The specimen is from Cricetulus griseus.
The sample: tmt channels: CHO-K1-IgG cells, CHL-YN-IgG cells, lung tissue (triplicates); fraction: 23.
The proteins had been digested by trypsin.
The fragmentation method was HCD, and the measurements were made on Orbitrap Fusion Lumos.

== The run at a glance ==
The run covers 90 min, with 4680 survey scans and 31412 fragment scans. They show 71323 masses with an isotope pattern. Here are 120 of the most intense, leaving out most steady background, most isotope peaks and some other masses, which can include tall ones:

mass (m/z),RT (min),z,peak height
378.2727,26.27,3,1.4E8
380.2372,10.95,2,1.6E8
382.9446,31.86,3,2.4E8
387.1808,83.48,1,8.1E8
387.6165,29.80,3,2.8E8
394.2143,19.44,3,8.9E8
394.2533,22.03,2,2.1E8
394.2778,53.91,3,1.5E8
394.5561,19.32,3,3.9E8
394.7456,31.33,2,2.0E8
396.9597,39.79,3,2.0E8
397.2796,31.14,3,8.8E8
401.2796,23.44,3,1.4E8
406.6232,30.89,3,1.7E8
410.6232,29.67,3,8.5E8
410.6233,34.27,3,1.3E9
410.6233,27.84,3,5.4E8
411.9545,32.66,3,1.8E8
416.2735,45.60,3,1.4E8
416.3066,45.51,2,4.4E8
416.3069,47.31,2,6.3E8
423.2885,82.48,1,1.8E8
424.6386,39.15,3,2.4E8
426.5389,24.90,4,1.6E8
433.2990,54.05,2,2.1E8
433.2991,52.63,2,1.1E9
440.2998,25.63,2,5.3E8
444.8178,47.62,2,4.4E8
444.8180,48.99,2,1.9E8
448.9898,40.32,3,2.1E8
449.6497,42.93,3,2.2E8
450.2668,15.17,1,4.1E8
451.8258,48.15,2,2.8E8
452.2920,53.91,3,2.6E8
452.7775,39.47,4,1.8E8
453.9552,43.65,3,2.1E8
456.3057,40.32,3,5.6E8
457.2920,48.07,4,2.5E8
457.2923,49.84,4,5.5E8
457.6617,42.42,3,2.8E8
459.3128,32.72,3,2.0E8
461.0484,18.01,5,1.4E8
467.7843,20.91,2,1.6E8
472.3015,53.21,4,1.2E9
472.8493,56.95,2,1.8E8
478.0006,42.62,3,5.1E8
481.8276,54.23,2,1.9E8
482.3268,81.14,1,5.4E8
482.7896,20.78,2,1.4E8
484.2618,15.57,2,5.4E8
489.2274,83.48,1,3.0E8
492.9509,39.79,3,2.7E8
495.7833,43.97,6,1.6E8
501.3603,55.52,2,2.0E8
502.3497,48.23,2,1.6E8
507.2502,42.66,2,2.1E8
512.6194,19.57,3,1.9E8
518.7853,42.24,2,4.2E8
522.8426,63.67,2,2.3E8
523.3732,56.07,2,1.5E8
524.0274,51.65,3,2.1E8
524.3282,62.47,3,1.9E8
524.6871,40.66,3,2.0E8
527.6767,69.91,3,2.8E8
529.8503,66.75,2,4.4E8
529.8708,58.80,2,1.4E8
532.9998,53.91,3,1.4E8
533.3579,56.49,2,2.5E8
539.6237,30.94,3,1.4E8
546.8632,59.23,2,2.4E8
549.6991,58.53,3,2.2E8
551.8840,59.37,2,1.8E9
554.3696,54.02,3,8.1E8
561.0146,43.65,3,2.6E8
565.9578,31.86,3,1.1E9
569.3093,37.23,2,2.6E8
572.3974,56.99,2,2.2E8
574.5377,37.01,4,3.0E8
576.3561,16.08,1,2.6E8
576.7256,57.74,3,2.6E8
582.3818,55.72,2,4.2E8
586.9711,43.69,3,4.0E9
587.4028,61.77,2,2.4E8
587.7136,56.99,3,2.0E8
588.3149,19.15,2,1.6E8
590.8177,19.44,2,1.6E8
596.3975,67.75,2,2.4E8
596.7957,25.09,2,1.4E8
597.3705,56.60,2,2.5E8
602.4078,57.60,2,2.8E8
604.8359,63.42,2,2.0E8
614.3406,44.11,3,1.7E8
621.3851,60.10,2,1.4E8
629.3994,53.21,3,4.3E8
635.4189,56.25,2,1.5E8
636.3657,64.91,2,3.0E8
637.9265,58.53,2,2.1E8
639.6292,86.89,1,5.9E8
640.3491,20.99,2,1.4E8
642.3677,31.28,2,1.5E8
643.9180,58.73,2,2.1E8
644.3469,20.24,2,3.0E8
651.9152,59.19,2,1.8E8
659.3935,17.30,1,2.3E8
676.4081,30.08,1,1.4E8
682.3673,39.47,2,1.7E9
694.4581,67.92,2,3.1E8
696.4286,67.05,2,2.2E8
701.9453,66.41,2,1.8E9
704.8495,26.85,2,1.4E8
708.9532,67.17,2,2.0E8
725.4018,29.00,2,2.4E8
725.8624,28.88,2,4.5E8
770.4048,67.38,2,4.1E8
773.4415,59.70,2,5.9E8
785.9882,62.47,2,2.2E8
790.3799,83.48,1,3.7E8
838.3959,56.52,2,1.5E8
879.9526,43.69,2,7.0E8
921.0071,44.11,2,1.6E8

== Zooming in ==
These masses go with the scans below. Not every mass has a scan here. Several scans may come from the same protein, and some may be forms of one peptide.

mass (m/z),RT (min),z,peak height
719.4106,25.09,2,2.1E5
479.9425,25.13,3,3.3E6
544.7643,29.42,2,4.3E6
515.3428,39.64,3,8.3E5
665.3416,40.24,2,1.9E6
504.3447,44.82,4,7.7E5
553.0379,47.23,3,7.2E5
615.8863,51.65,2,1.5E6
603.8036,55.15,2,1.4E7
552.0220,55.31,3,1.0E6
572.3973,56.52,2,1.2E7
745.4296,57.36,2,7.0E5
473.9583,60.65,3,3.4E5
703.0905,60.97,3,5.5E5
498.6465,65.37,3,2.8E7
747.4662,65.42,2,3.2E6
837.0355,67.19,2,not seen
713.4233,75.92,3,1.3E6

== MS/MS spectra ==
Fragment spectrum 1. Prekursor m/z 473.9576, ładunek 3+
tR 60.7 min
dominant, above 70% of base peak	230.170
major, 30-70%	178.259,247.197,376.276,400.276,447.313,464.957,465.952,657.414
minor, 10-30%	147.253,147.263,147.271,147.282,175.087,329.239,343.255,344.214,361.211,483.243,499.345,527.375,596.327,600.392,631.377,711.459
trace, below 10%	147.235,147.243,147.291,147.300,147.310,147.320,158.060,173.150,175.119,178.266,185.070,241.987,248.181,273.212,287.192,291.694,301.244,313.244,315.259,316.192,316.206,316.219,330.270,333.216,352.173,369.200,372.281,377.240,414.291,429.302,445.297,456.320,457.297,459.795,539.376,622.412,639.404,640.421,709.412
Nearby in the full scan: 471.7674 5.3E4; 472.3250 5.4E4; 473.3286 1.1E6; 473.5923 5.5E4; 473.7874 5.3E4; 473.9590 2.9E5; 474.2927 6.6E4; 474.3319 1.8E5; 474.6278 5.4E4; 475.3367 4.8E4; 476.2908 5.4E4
Peptide matches: {"[+229.1629]-VPLTALLNHGR": 0.90}
Peak identities:
y1	175.12
whole tag	230.17
a1	301.24
b1	329.24
y3-NH3	352.17
y3	369.20
y4	483.24
b3	539.38
y5	596.33
b4-H2O	622.41
b4	640.42
y6	709.41
b5	711.46

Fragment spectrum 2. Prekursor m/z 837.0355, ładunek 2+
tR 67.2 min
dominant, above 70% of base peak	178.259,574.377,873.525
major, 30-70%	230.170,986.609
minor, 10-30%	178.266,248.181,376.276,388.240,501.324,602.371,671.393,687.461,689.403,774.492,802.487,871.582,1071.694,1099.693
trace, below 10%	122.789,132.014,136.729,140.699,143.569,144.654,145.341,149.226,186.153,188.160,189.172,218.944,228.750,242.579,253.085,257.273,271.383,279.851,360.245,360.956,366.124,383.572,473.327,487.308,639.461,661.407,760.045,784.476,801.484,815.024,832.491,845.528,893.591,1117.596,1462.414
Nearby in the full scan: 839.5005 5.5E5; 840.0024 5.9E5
Peptide matches: {"[+229.1629]-GTLTSLALLPTK[+229.1629]": 0.99}
Peak identities:
whole tag	230.17
a2	360.25
y1	376.28
b2	388.24
a3	473.33
b3	501.32
y3	574.38
b4	602.37
a5	661.41
b5-H2O	671.39
y4	687.46
b5	689.40
a6	774.49
b6-H2O	784.48
b6	802.49
a7	845.53
y6	871.58
b7	873.53
b8	986.61
y8	1071.69
b9	1099.69

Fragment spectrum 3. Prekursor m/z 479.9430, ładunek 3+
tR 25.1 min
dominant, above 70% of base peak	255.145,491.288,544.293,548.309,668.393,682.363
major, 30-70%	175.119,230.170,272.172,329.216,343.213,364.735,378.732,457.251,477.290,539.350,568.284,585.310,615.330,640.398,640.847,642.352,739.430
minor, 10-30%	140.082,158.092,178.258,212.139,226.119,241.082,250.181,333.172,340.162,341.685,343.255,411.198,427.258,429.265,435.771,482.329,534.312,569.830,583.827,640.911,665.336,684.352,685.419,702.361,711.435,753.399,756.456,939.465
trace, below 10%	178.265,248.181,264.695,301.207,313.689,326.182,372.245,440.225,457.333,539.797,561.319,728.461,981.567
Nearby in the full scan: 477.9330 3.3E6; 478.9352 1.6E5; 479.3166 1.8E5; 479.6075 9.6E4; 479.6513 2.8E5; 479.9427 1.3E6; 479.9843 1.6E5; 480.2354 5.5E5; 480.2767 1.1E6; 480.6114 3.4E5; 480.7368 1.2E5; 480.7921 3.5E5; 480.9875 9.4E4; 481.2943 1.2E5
Peptide matches: {"[+229.1629]-LRGEAPQNAPR": 0.99}
Peak identities:
y1-NH3	158.09
y1	175.12
internal-PQ	226.12
whole tag	230.17
b2 2+	250.18
y2-NH3	255.15
y2	272.17
y3-NH3	326.18
y6-NH3 2+	333.17
internal-PQN	340.16
y6 2+	341.69
y3	343.21
b1	343.26
b5 2+	378.73
internal-APQN	411.20
b6 2+	427.26
y4-NH3	440.23
y4	457.25
b2-NH3	482.33
b7 2+	491.29
b3-NH3	539.35
b8-NH3 2+	539.80
b8 2+	548.31
y5-NH3	568.28
b9 2+	583.83
y5	585.31
y6-NH3	665.34
b4-NH3	668.39
y6	682.36
b4	685.42
a5	728.46
b5-NH3	739.43
y7	753.40
b5	756.46
y9	939.47
b7	981.57

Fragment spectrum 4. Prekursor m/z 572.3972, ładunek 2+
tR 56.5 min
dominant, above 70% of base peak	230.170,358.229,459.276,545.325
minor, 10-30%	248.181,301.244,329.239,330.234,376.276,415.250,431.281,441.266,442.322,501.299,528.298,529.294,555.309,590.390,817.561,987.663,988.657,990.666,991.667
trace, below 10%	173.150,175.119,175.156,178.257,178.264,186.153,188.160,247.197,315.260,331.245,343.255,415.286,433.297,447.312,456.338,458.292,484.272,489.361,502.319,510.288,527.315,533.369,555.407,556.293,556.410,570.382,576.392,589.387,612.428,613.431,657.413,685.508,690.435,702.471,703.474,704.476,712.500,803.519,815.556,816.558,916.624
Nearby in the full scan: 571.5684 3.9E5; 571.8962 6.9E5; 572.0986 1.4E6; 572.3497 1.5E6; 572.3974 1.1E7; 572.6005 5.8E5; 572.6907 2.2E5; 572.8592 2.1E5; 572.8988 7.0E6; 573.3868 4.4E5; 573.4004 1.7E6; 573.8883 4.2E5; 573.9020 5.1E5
Peptide matches: {"[+229.1629]-VLIGVGK[+229.1629]": 0.85, "[+229.1629]-VLLGVGK[+229.1629]": 0.05}
The I/L forms fit the peaks equally well.
Peak identities (first sequence):
whole tag	230.17
a1	301.24
b1	329.24
y1	376.28
y2-H2O	415.29
y2	433.30
b2	442.32
b3	555.41
y4	589.39
b4	612.43
y5	702.47
y6	815.56

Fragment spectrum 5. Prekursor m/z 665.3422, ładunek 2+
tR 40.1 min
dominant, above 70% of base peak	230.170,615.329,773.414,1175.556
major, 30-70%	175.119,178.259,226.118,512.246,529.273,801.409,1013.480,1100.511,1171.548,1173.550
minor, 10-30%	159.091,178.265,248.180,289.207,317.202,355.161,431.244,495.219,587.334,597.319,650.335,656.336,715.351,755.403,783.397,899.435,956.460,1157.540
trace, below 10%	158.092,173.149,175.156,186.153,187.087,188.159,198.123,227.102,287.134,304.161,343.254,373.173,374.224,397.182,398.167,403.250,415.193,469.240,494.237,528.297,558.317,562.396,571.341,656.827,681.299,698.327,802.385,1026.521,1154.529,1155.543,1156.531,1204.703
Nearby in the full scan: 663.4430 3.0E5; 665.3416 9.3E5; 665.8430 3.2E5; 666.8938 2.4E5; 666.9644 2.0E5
Peptide matches: {"[+229.1629]-SGGPSWPQER": 0.99}
Peak identities:
y1-NH3	158.09
imm(W)	159.09
y1	175.12
internal-PQ-CO	198.12
internal-PQ	226.12
whole tag	230.17
y2-NH3	287.13
a1	289.21
y2	304.16
b1	317.20
internal-PQE	355.16
b2	374.22
a3	403.25
y3-NH3	415.19
b3	431.24
y4-NH3	512.25
b4	528.30
y4	529.27
a5	587.33
b5-H2O	597.32
b5	615.33
parent-H2O 2+	656.34
parent-NH3 2+	656.83
y5-NH3	698.33
y5	715.35
a6	773.41
b6-H2O	783.40
b6	801.41
y6	802.39
y7	899.44
y8	956.46
y9	1013.48
b8	1026.52

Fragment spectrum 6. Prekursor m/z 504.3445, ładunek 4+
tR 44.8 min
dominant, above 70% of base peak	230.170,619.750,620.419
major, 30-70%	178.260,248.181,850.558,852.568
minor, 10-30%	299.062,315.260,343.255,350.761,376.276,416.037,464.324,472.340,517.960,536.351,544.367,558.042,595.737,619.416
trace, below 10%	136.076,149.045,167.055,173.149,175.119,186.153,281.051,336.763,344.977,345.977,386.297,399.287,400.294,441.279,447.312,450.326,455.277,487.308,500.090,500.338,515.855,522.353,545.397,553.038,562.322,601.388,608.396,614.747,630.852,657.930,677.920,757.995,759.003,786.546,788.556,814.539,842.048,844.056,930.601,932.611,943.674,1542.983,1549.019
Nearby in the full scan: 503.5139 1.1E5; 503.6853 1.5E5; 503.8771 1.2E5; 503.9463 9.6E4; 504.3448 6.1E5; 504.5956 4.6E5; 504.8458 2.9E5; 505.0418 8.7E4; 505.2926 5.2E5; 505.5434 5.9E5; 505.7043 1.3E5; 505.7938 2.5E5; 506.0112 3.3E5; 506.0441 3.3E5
Peptide matches: {"[+229.1629]-IK[+229.1629]VQGSPLK[+229.1629]K[+229.1629]": 0.99}
Peak identities:
whole tag	230.17
a1	315.26
b1	343.26
b2 2+	350.76
y1	376.28
b3 2+	400.29
b4 2+	464.32
y4 2+	472.34
parent-NH3 4+	500.09
parent-NH3 4+ M+1	500.34
y5 2+	515.86
b6 2+	536.35
y6 2+	544.37
y9 3+	558.04
y7 2+	608.40
y8 2+	657.93
y4	943.67

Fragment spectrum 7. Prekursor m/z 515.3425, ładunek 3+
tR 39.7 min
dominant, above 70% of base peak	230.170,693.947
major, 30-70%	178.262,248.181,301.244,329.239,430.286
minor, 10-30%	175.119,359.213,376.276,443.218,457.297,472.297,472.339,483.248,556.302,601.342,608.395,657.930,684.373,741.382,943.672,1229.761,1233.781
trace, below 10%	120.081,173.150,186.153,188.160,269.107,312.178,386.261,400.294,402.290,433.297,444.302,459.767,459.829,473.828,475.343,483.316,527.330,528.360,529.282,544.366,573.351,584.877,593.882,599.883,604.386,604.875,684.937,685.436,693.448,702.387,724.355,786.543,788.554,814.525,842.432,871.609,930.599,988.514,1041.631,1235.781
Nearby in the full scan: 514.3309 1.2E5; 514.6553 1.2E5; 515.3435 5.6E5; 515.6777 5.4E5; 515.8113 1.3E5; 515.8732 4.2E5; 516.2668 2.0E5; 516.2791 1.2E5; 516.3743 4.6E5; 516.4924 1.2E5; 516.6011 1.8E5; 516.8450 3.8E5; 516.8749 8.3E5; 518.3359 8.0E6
Relative to scan 6, the neutral mass is about 470.34 Da lighter. The peaks in common include scan 6's y1, y4, y4 2+, y6 2+ and y7 2+.
Peptide matches: {"[+229.1629]-VQGSPLK[+229.1629]K[+229.1629]": 0.95}
Peak identities:
whole tag	230.17
a1	301.24
b1	329.24
y1	376.28
b2	457.30
y4 2+	472.34
y6 2+	544.37
b7 2+	584.88
y7-NH3 2+	599.88
y7 2+	608.40
y4	943.67
Looks chimeric with: [+229.1629]-EIETTGQIMHR (3+, m/z 515.27): y1 175.12, y2 312.18, y3 443.22, b2 472.30, y4 556.30, b3 601.34, b4 702.39, y6 741.38, y7 842.43, b7 988.51

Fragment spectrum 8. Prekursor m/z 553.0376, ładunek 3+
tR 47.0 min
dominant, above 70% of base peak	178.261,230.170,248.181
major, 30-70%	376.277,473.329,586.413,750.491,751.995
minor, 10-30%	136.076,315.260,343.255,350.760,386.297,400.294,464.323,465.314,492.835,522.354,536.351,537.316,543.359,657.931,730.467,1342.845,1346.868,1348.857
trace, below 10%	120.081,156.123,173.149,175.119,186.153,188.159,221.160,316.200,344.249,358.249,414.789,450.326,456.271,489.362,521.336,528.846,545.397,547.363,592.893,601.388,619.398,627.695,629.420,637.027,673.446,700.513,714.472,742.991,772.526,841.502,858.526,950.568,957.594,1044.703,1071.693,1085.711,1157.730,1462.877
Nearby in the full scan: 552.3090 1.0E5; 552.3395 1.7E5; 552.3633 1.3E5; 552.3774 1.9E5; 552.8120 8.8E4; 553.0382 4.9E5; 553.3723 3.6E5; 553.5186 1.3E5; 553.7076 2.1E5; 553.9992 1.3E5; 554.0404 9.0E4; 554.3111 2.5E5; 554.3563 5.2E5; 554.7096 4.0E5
Against scan 6, the neutral mass is about 357.26 Da lighter. The peaks in common include that scan's b1, b2 2+, b3 2+, b4 2+, b6 2+ and y1. Moved by the same mass: scan 6's y4 to 586.41 (y3 here).
Peptide matches: {"[+229.1629]-IK[+229.1629]VQGSPLK[+229.1629]": 0.99}
Peak identities:
whole tag	230.17
a1	315.26
b1	343.26
b2 2+	350.76
y1	376.28
b3 2+	400.29
b4 2+	464.32
y2	489.36
b5 2+	492.84
b6 2+	536.35
parent-NH3 3+	547.36
y3	586.41
y8 2+	657.93
y4	673.45
b2	700.51
y5	730.47
y6-NH3	841.50
y6	858.53
y7	957.59
b6	1071.69

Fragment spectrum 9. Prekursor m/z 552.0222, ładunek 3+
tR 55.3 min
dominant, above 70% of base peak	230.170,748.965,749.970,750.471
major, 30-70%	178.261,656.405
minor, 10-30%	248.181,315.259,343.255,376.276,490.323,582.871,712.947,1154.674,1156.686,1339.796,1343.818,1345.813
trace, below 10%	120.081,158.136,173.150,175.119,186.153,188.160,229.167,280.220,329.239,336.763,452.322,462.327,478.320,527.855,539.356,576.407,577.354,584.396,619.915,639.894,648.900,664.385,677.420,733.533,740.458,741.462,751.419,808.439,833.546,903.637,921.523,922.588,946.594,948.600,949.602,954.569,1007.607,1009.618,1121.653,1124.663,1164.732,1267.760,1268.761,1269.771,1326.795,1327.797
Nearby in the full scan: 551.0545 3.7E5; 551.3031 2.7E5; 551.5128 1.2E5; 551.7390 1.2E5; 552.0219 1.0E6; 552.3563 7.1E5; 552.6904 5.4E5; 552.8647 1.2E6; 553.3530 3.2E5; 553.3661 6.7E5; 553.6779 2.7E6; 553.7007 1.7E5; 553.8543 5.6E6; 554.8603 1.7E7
Peptide matches: {"[+229.1629]-LFSSSGLK[+229.1629]K[+229.1629]": 0.99}
Peak identities:
imm(F)	120.08
whole tag	230.17
a1	315.26
b1	343.26
y1	376.28
y4 2+	452.32
a2	462.33
b2	490.32
y6 2+	539.36
b3	577.35
y7 2+	582.87
b8 2+	639.89
y8 2+	656.41
b4	664.39
y2	733.53
b5	751.42
b6	808.44
y4	903.64
b7	921.52
y7	1164.73

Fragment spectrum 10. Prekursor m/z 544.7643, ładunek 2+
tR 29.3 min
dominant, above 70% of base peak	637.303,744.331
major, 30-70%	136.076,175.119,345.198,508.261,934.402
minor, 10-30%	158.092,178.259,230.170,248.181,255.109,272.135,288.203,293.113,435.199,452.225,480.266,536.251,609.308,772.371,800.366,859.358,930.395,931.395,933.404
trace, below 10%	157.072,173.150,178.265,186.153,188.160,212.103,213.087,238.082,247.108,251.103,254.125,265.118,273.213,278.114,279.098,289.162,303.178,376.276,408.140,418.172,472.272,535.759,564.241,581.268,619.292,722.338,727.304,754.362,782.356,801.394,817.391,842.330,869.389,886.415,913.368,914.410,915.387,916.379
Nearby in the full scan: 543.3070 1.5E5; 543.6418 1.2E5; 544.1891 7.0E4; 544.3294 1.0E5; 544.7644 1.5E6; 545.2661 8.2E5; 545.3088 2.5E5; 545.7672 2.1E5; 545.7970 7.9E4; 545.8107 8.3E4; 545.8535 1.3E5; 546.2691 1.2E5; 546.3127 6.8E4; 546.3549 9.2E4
Peptide matches: no peptide assigned

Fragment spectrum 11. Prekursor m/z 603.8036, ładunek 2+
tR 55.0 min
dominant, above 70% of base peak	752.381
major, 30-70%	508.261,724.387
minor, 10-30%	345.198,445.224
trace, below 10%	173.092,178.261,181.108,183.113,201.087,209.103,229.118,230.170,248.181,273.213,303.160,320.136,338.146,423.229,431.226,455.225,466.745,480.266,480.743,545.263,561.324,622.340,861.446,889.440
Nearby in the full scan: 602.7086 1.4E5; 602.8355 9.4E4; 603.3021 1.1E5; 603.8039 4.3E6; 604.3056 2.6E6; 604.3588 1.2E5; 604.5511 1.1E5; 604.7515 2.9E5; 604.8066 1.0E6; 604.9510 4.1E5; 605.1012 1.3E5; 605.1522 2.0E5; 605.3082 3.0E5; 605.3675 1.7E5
Peptide matches: {"[+229.1629]-DYPFHAEV": 0.99}
Peak identities:
internal-AE-CO	173.09
internal-HA-CO	181.11
internal-AE	201.09
internal-HA	209.10
y2-H2O	229.12
whole tag	230.17
internal-HAE-H2O	320.14
internal-HAE	338.15
b1	345.20
b5 2+	445.22
y4	455.23
a2	480.27
b6 2+	480.74
b2	508.26
b7 2+	545.26
a4	724.39
b4	752.38
a5	861.45
b5	889.44

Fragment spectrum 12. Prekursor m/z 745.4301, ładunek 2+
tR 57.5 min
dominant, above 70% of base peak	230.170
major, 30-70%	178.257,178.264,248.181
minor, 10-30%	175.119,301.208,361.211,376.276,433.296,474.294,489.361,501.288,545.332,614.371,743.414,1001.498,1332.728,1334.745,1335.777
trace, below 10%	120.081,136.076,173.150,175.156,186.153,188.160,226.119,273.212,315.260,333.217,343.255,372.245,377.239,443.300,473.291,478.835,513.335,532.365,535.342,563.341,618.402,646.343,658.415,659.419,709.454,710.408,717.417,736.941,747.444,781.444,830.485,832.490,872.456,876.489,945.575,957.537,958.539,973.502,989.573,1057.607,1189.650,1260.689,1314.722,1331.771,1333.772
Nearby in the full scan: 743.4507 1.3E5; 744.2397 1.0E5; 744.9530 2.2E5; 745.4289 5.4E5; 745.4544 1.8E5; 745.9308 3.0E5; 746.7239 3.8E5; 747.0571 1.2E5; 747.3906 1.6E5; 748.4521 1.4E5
Peptide matches: {"[+229.1629]-AAELEEELK[+229.1629]": 0.99}
Peak identities:
whole tag	230.17
a1	273.21
b1	301.21
b2	372.25
y1	376.28
a3	473.29
y2	489.36
b3	501.29
b4	614.37
y3	618.40
b5	743.41
y4	747.44
b6	872.46
y5	876.49
a7	973.50
y6	989.57
b7	1001.50
y8	1189.65

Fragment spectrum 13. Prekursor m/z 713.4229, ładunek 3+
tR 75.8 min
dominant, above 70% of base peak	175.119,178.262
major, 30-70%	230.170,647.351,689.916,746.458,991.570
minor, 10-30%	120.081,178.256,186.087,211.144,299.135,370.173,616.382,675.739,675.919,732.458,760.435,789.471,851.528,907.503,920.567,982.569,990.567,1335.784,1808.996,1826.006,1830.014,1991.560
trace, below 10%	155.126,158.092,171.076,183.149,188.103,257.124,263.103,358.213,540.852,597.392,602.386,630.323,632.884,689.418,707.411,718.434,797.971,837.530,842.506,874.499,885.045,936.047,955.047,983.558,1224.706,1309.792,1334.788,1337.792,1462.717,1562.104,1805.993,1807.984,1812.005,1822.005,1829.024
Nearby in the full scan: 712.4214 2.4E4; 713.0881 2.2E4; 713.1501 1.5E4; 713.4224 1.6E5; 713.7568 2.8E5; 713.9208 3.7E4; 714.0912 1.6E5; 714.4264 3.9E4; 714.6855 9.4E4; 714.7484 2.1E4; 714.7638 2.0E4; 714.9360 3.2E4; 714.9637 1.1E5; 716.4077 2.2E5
Peptide matches: {"[+42.0106]-AGQAFK[+229.1629]K[+229.1629]FLPLFDR": 0.99}
Peak identities:
imm(F)	120.08
y1-NH3	158.09
b2	171.08
y1	175.12
internal-LP-CO	183.15
internal-GQ	186.09
internal-LP	211.14
whole tag	230.17
internal-GQA	257.12
internal-FD	263.10
b3	299.14
internal-FLP	358.21
b4	370.17
b7 2+	616.38
y5-NH3	630.32
y8 2+	632.88
y5	647.35
y13 3+	675.74
b8 2+	689.92
b9 2+	746.46
y6	760.44
b11 2+	851.53
b6	874.50
y10 2+	885.05
y7	907.50
y11 2+	920.57
b13 2+	982.57

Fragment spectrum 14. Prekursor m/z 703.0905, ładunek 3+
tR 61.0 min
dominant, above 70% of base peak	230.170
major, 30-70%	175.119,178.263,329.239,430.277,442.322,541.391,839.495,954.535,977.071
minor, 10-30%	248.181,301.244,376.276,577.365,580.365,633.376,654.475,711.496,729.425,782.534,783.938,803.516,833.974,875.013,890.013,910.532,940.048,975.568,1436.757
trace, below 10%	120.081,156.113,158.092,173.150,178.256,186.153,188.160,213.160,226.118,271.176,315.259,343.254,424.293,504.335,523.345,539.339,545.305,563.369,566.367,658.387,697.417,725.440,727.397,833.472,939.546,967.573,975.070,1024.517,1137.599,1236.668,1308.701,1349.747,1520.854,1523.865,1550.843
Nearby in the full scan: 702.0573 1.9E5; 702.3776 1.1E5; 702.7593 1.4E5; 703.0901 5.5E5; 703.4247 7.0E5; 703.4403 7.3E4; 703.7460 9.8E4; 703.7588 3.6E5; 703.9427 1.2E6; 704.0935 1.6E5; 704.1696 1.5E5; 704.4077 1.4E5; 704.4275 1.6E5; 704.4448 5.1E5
Peptide matches: {"[+229.1629]-VLVLGATNRPQALDAALR": 0.99}
Peak identities:
y1-NH3	158.09
y1	175.12
internal-LV	213.16
internal-PQ	226.12
whole tag	230.17
y2-NH3	271.18
a1	301.24
b1	329.24
y4	430.28
b2	442.32
b3	541.39
y5	545.31
b9 2+	577.37
b4	654.48
y6	658.39
parent-NH3 3+	697.42
b5	711.50
b12 2+	725.44
y14 2+	727.40
y7	729.43
b6	782.53
y15 2+	783.94
y16 2+	833.47
y16 2+ M+1	833.97
b14 2+	839.50
b15 2+	875.01
y17 2+	890.01
b16 2+	910.53
y9	954.54
y12-NH3	1308.70
y14-NH3	1436.76

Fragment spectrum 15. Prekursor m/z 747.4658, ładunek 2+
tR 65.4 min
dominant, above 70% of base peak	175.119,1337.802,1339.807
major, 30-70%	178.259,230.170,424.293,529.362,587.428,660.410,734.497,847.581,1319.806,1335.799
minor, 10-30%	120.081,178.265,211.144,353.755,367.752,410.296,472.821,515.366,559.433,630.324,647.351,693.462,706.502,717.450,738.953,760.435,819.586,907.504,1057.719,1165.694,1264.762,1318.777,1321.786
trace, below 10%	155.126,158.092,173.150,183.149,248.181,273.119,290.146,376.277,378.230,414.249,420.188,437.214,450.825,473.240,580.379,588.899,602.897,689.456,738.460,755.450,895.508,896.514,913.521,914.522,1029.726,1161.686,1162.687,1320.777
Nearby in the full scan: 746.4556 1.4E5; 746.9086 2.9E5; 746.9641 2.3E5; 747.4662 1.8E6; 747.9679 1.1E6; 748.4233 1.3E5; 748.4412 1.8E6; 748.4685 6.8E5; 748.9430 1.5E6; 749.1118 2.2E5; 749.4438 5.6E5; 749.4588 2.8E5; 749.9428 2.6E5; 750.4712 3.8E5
Relative to scan 13, the neutral mass is about 644.33 Da lighter. Shared peaks include that scan's y1, y5, y6 and y7. Moved by the same mass, divided by the ion's charge: that scan's b11 2+ to 529.36 (b5 2+ here), b13 2+ to 660.41 (b7 2+ here).
Peptide matches: {"[+229.1629]-K[+229.1629]FLPLFDR": 0.99}
Peak identities:
imm(F)	120.08
y1-NH3	158.09
y1	175.12
internal-LP-CO	183.15
internal-LP	211.14
whole tag	230.17
y2-NH3	273.12
y2	290.15
y3-NH3	420.19
y3	437.21
b4 2+	472.82
internal-PLFD	473.24
b5 2+	529.36
a1	559.43
b1	587.43
b6 2+	602.90
y5-NH3	630.32
y5	647.35
b7 2+	660.41
a2	706.50
b2	734.50
parent-H2O 2+	738.46
parent-NH3 2+	738.95
y6	760.44
a3	819.59
b3	847.58
y7	907.50
a5	1029.73
b5	1057.72
b7	1319.81

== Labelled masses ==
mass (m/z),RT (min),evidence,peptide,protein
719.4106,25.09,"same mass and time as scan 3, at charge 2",[+229.1629]-LRGEAPQNAPR,Triobp
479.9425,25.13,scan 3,[+229.1629]-LRGEAPQNAPR,Triobp
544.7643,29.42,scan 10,unknown,-
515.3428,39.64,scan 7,[+229.1629]-VQGSPLK[+229.1629]K[+229.1629],Akap12
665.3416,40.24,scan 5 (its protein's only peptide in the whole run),[+229.1629]-SGGPSWPQER,Nucleoside diphosphate kinase (G3HBS8) (rests on one peptide)
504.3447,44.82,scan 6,[+229.1629]-IK[+229.1629]VQGSPLK[+229.1629]K[+229.1629],Akap12
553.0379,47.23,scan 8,[+229.1629]-IK[+229.1629]VQGSPLK[+229.1629],Akap12
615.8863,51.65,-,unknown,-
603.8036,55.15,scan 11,[+229.1629]-DYPFHAEV,Akr1b1
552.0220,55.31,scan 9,[+229.1629]-LFSSSGLK[+229.1629]K[+229.1629],Akap12
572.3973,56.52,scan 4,[+229.1629]-VLIGVGK[+229.1629],Sf3b3
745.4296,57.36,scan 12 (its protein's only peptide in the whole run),[+229.1629]-AAELEEELK[+229.1629],Ppp1r12c (rests on one peptide)
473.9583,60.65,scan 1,[+229.1629]-VPLTALLNHGR,Triobp
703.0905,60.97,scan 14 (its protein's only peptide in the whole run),[+229.1629]-VLVLGATNRPQALDAALR,Spata5 (rests on one peptide)
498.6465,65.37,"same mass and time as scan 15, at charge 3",[+229.1629]-K[+229.1629]FLPLFDR,"10 kDa heat shock protein, mitochondrial (A0A061ID29)"
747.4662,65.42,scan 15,[+229.1629]-K[+229.1629]FLPLFDR,"10 kDa heat shock protein, mitochondrial (A0A061ID29)"
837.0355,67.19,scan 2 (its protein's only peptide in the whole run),[+229.1629]-GTLTSLALLPTK[+229.1629],Wdr81 (rests on one peptide)
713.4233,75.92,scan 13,[+42.0106]-AGQAFK[+229.1629]K[+229.1629]FLPLFDR,"10 kDa heat shock protein, mitochondrial (A0A061ID29)"

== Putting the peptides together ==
- Scans 1 and 3: 2 peptides of TRIO and F-actin binding protein (Triobp, A0A8C2MDZ2). These scans cover residues 1670-1680 and 1710-1720 of its 1990 residues.
- Scans 6, 7, 8 and 9: 4 peptides of A kinase anchor protein 12 (Akap12, A0A8C2MXL0). These scans cover residues 493-511 of its 1724 residues.
- Scans 13 and 15: 2 peptides of 10 kDa heat shock protein, mitochondrial (H671_2g6480, A0A061ID29). These scans cover residues 19-32 of its 119 residues.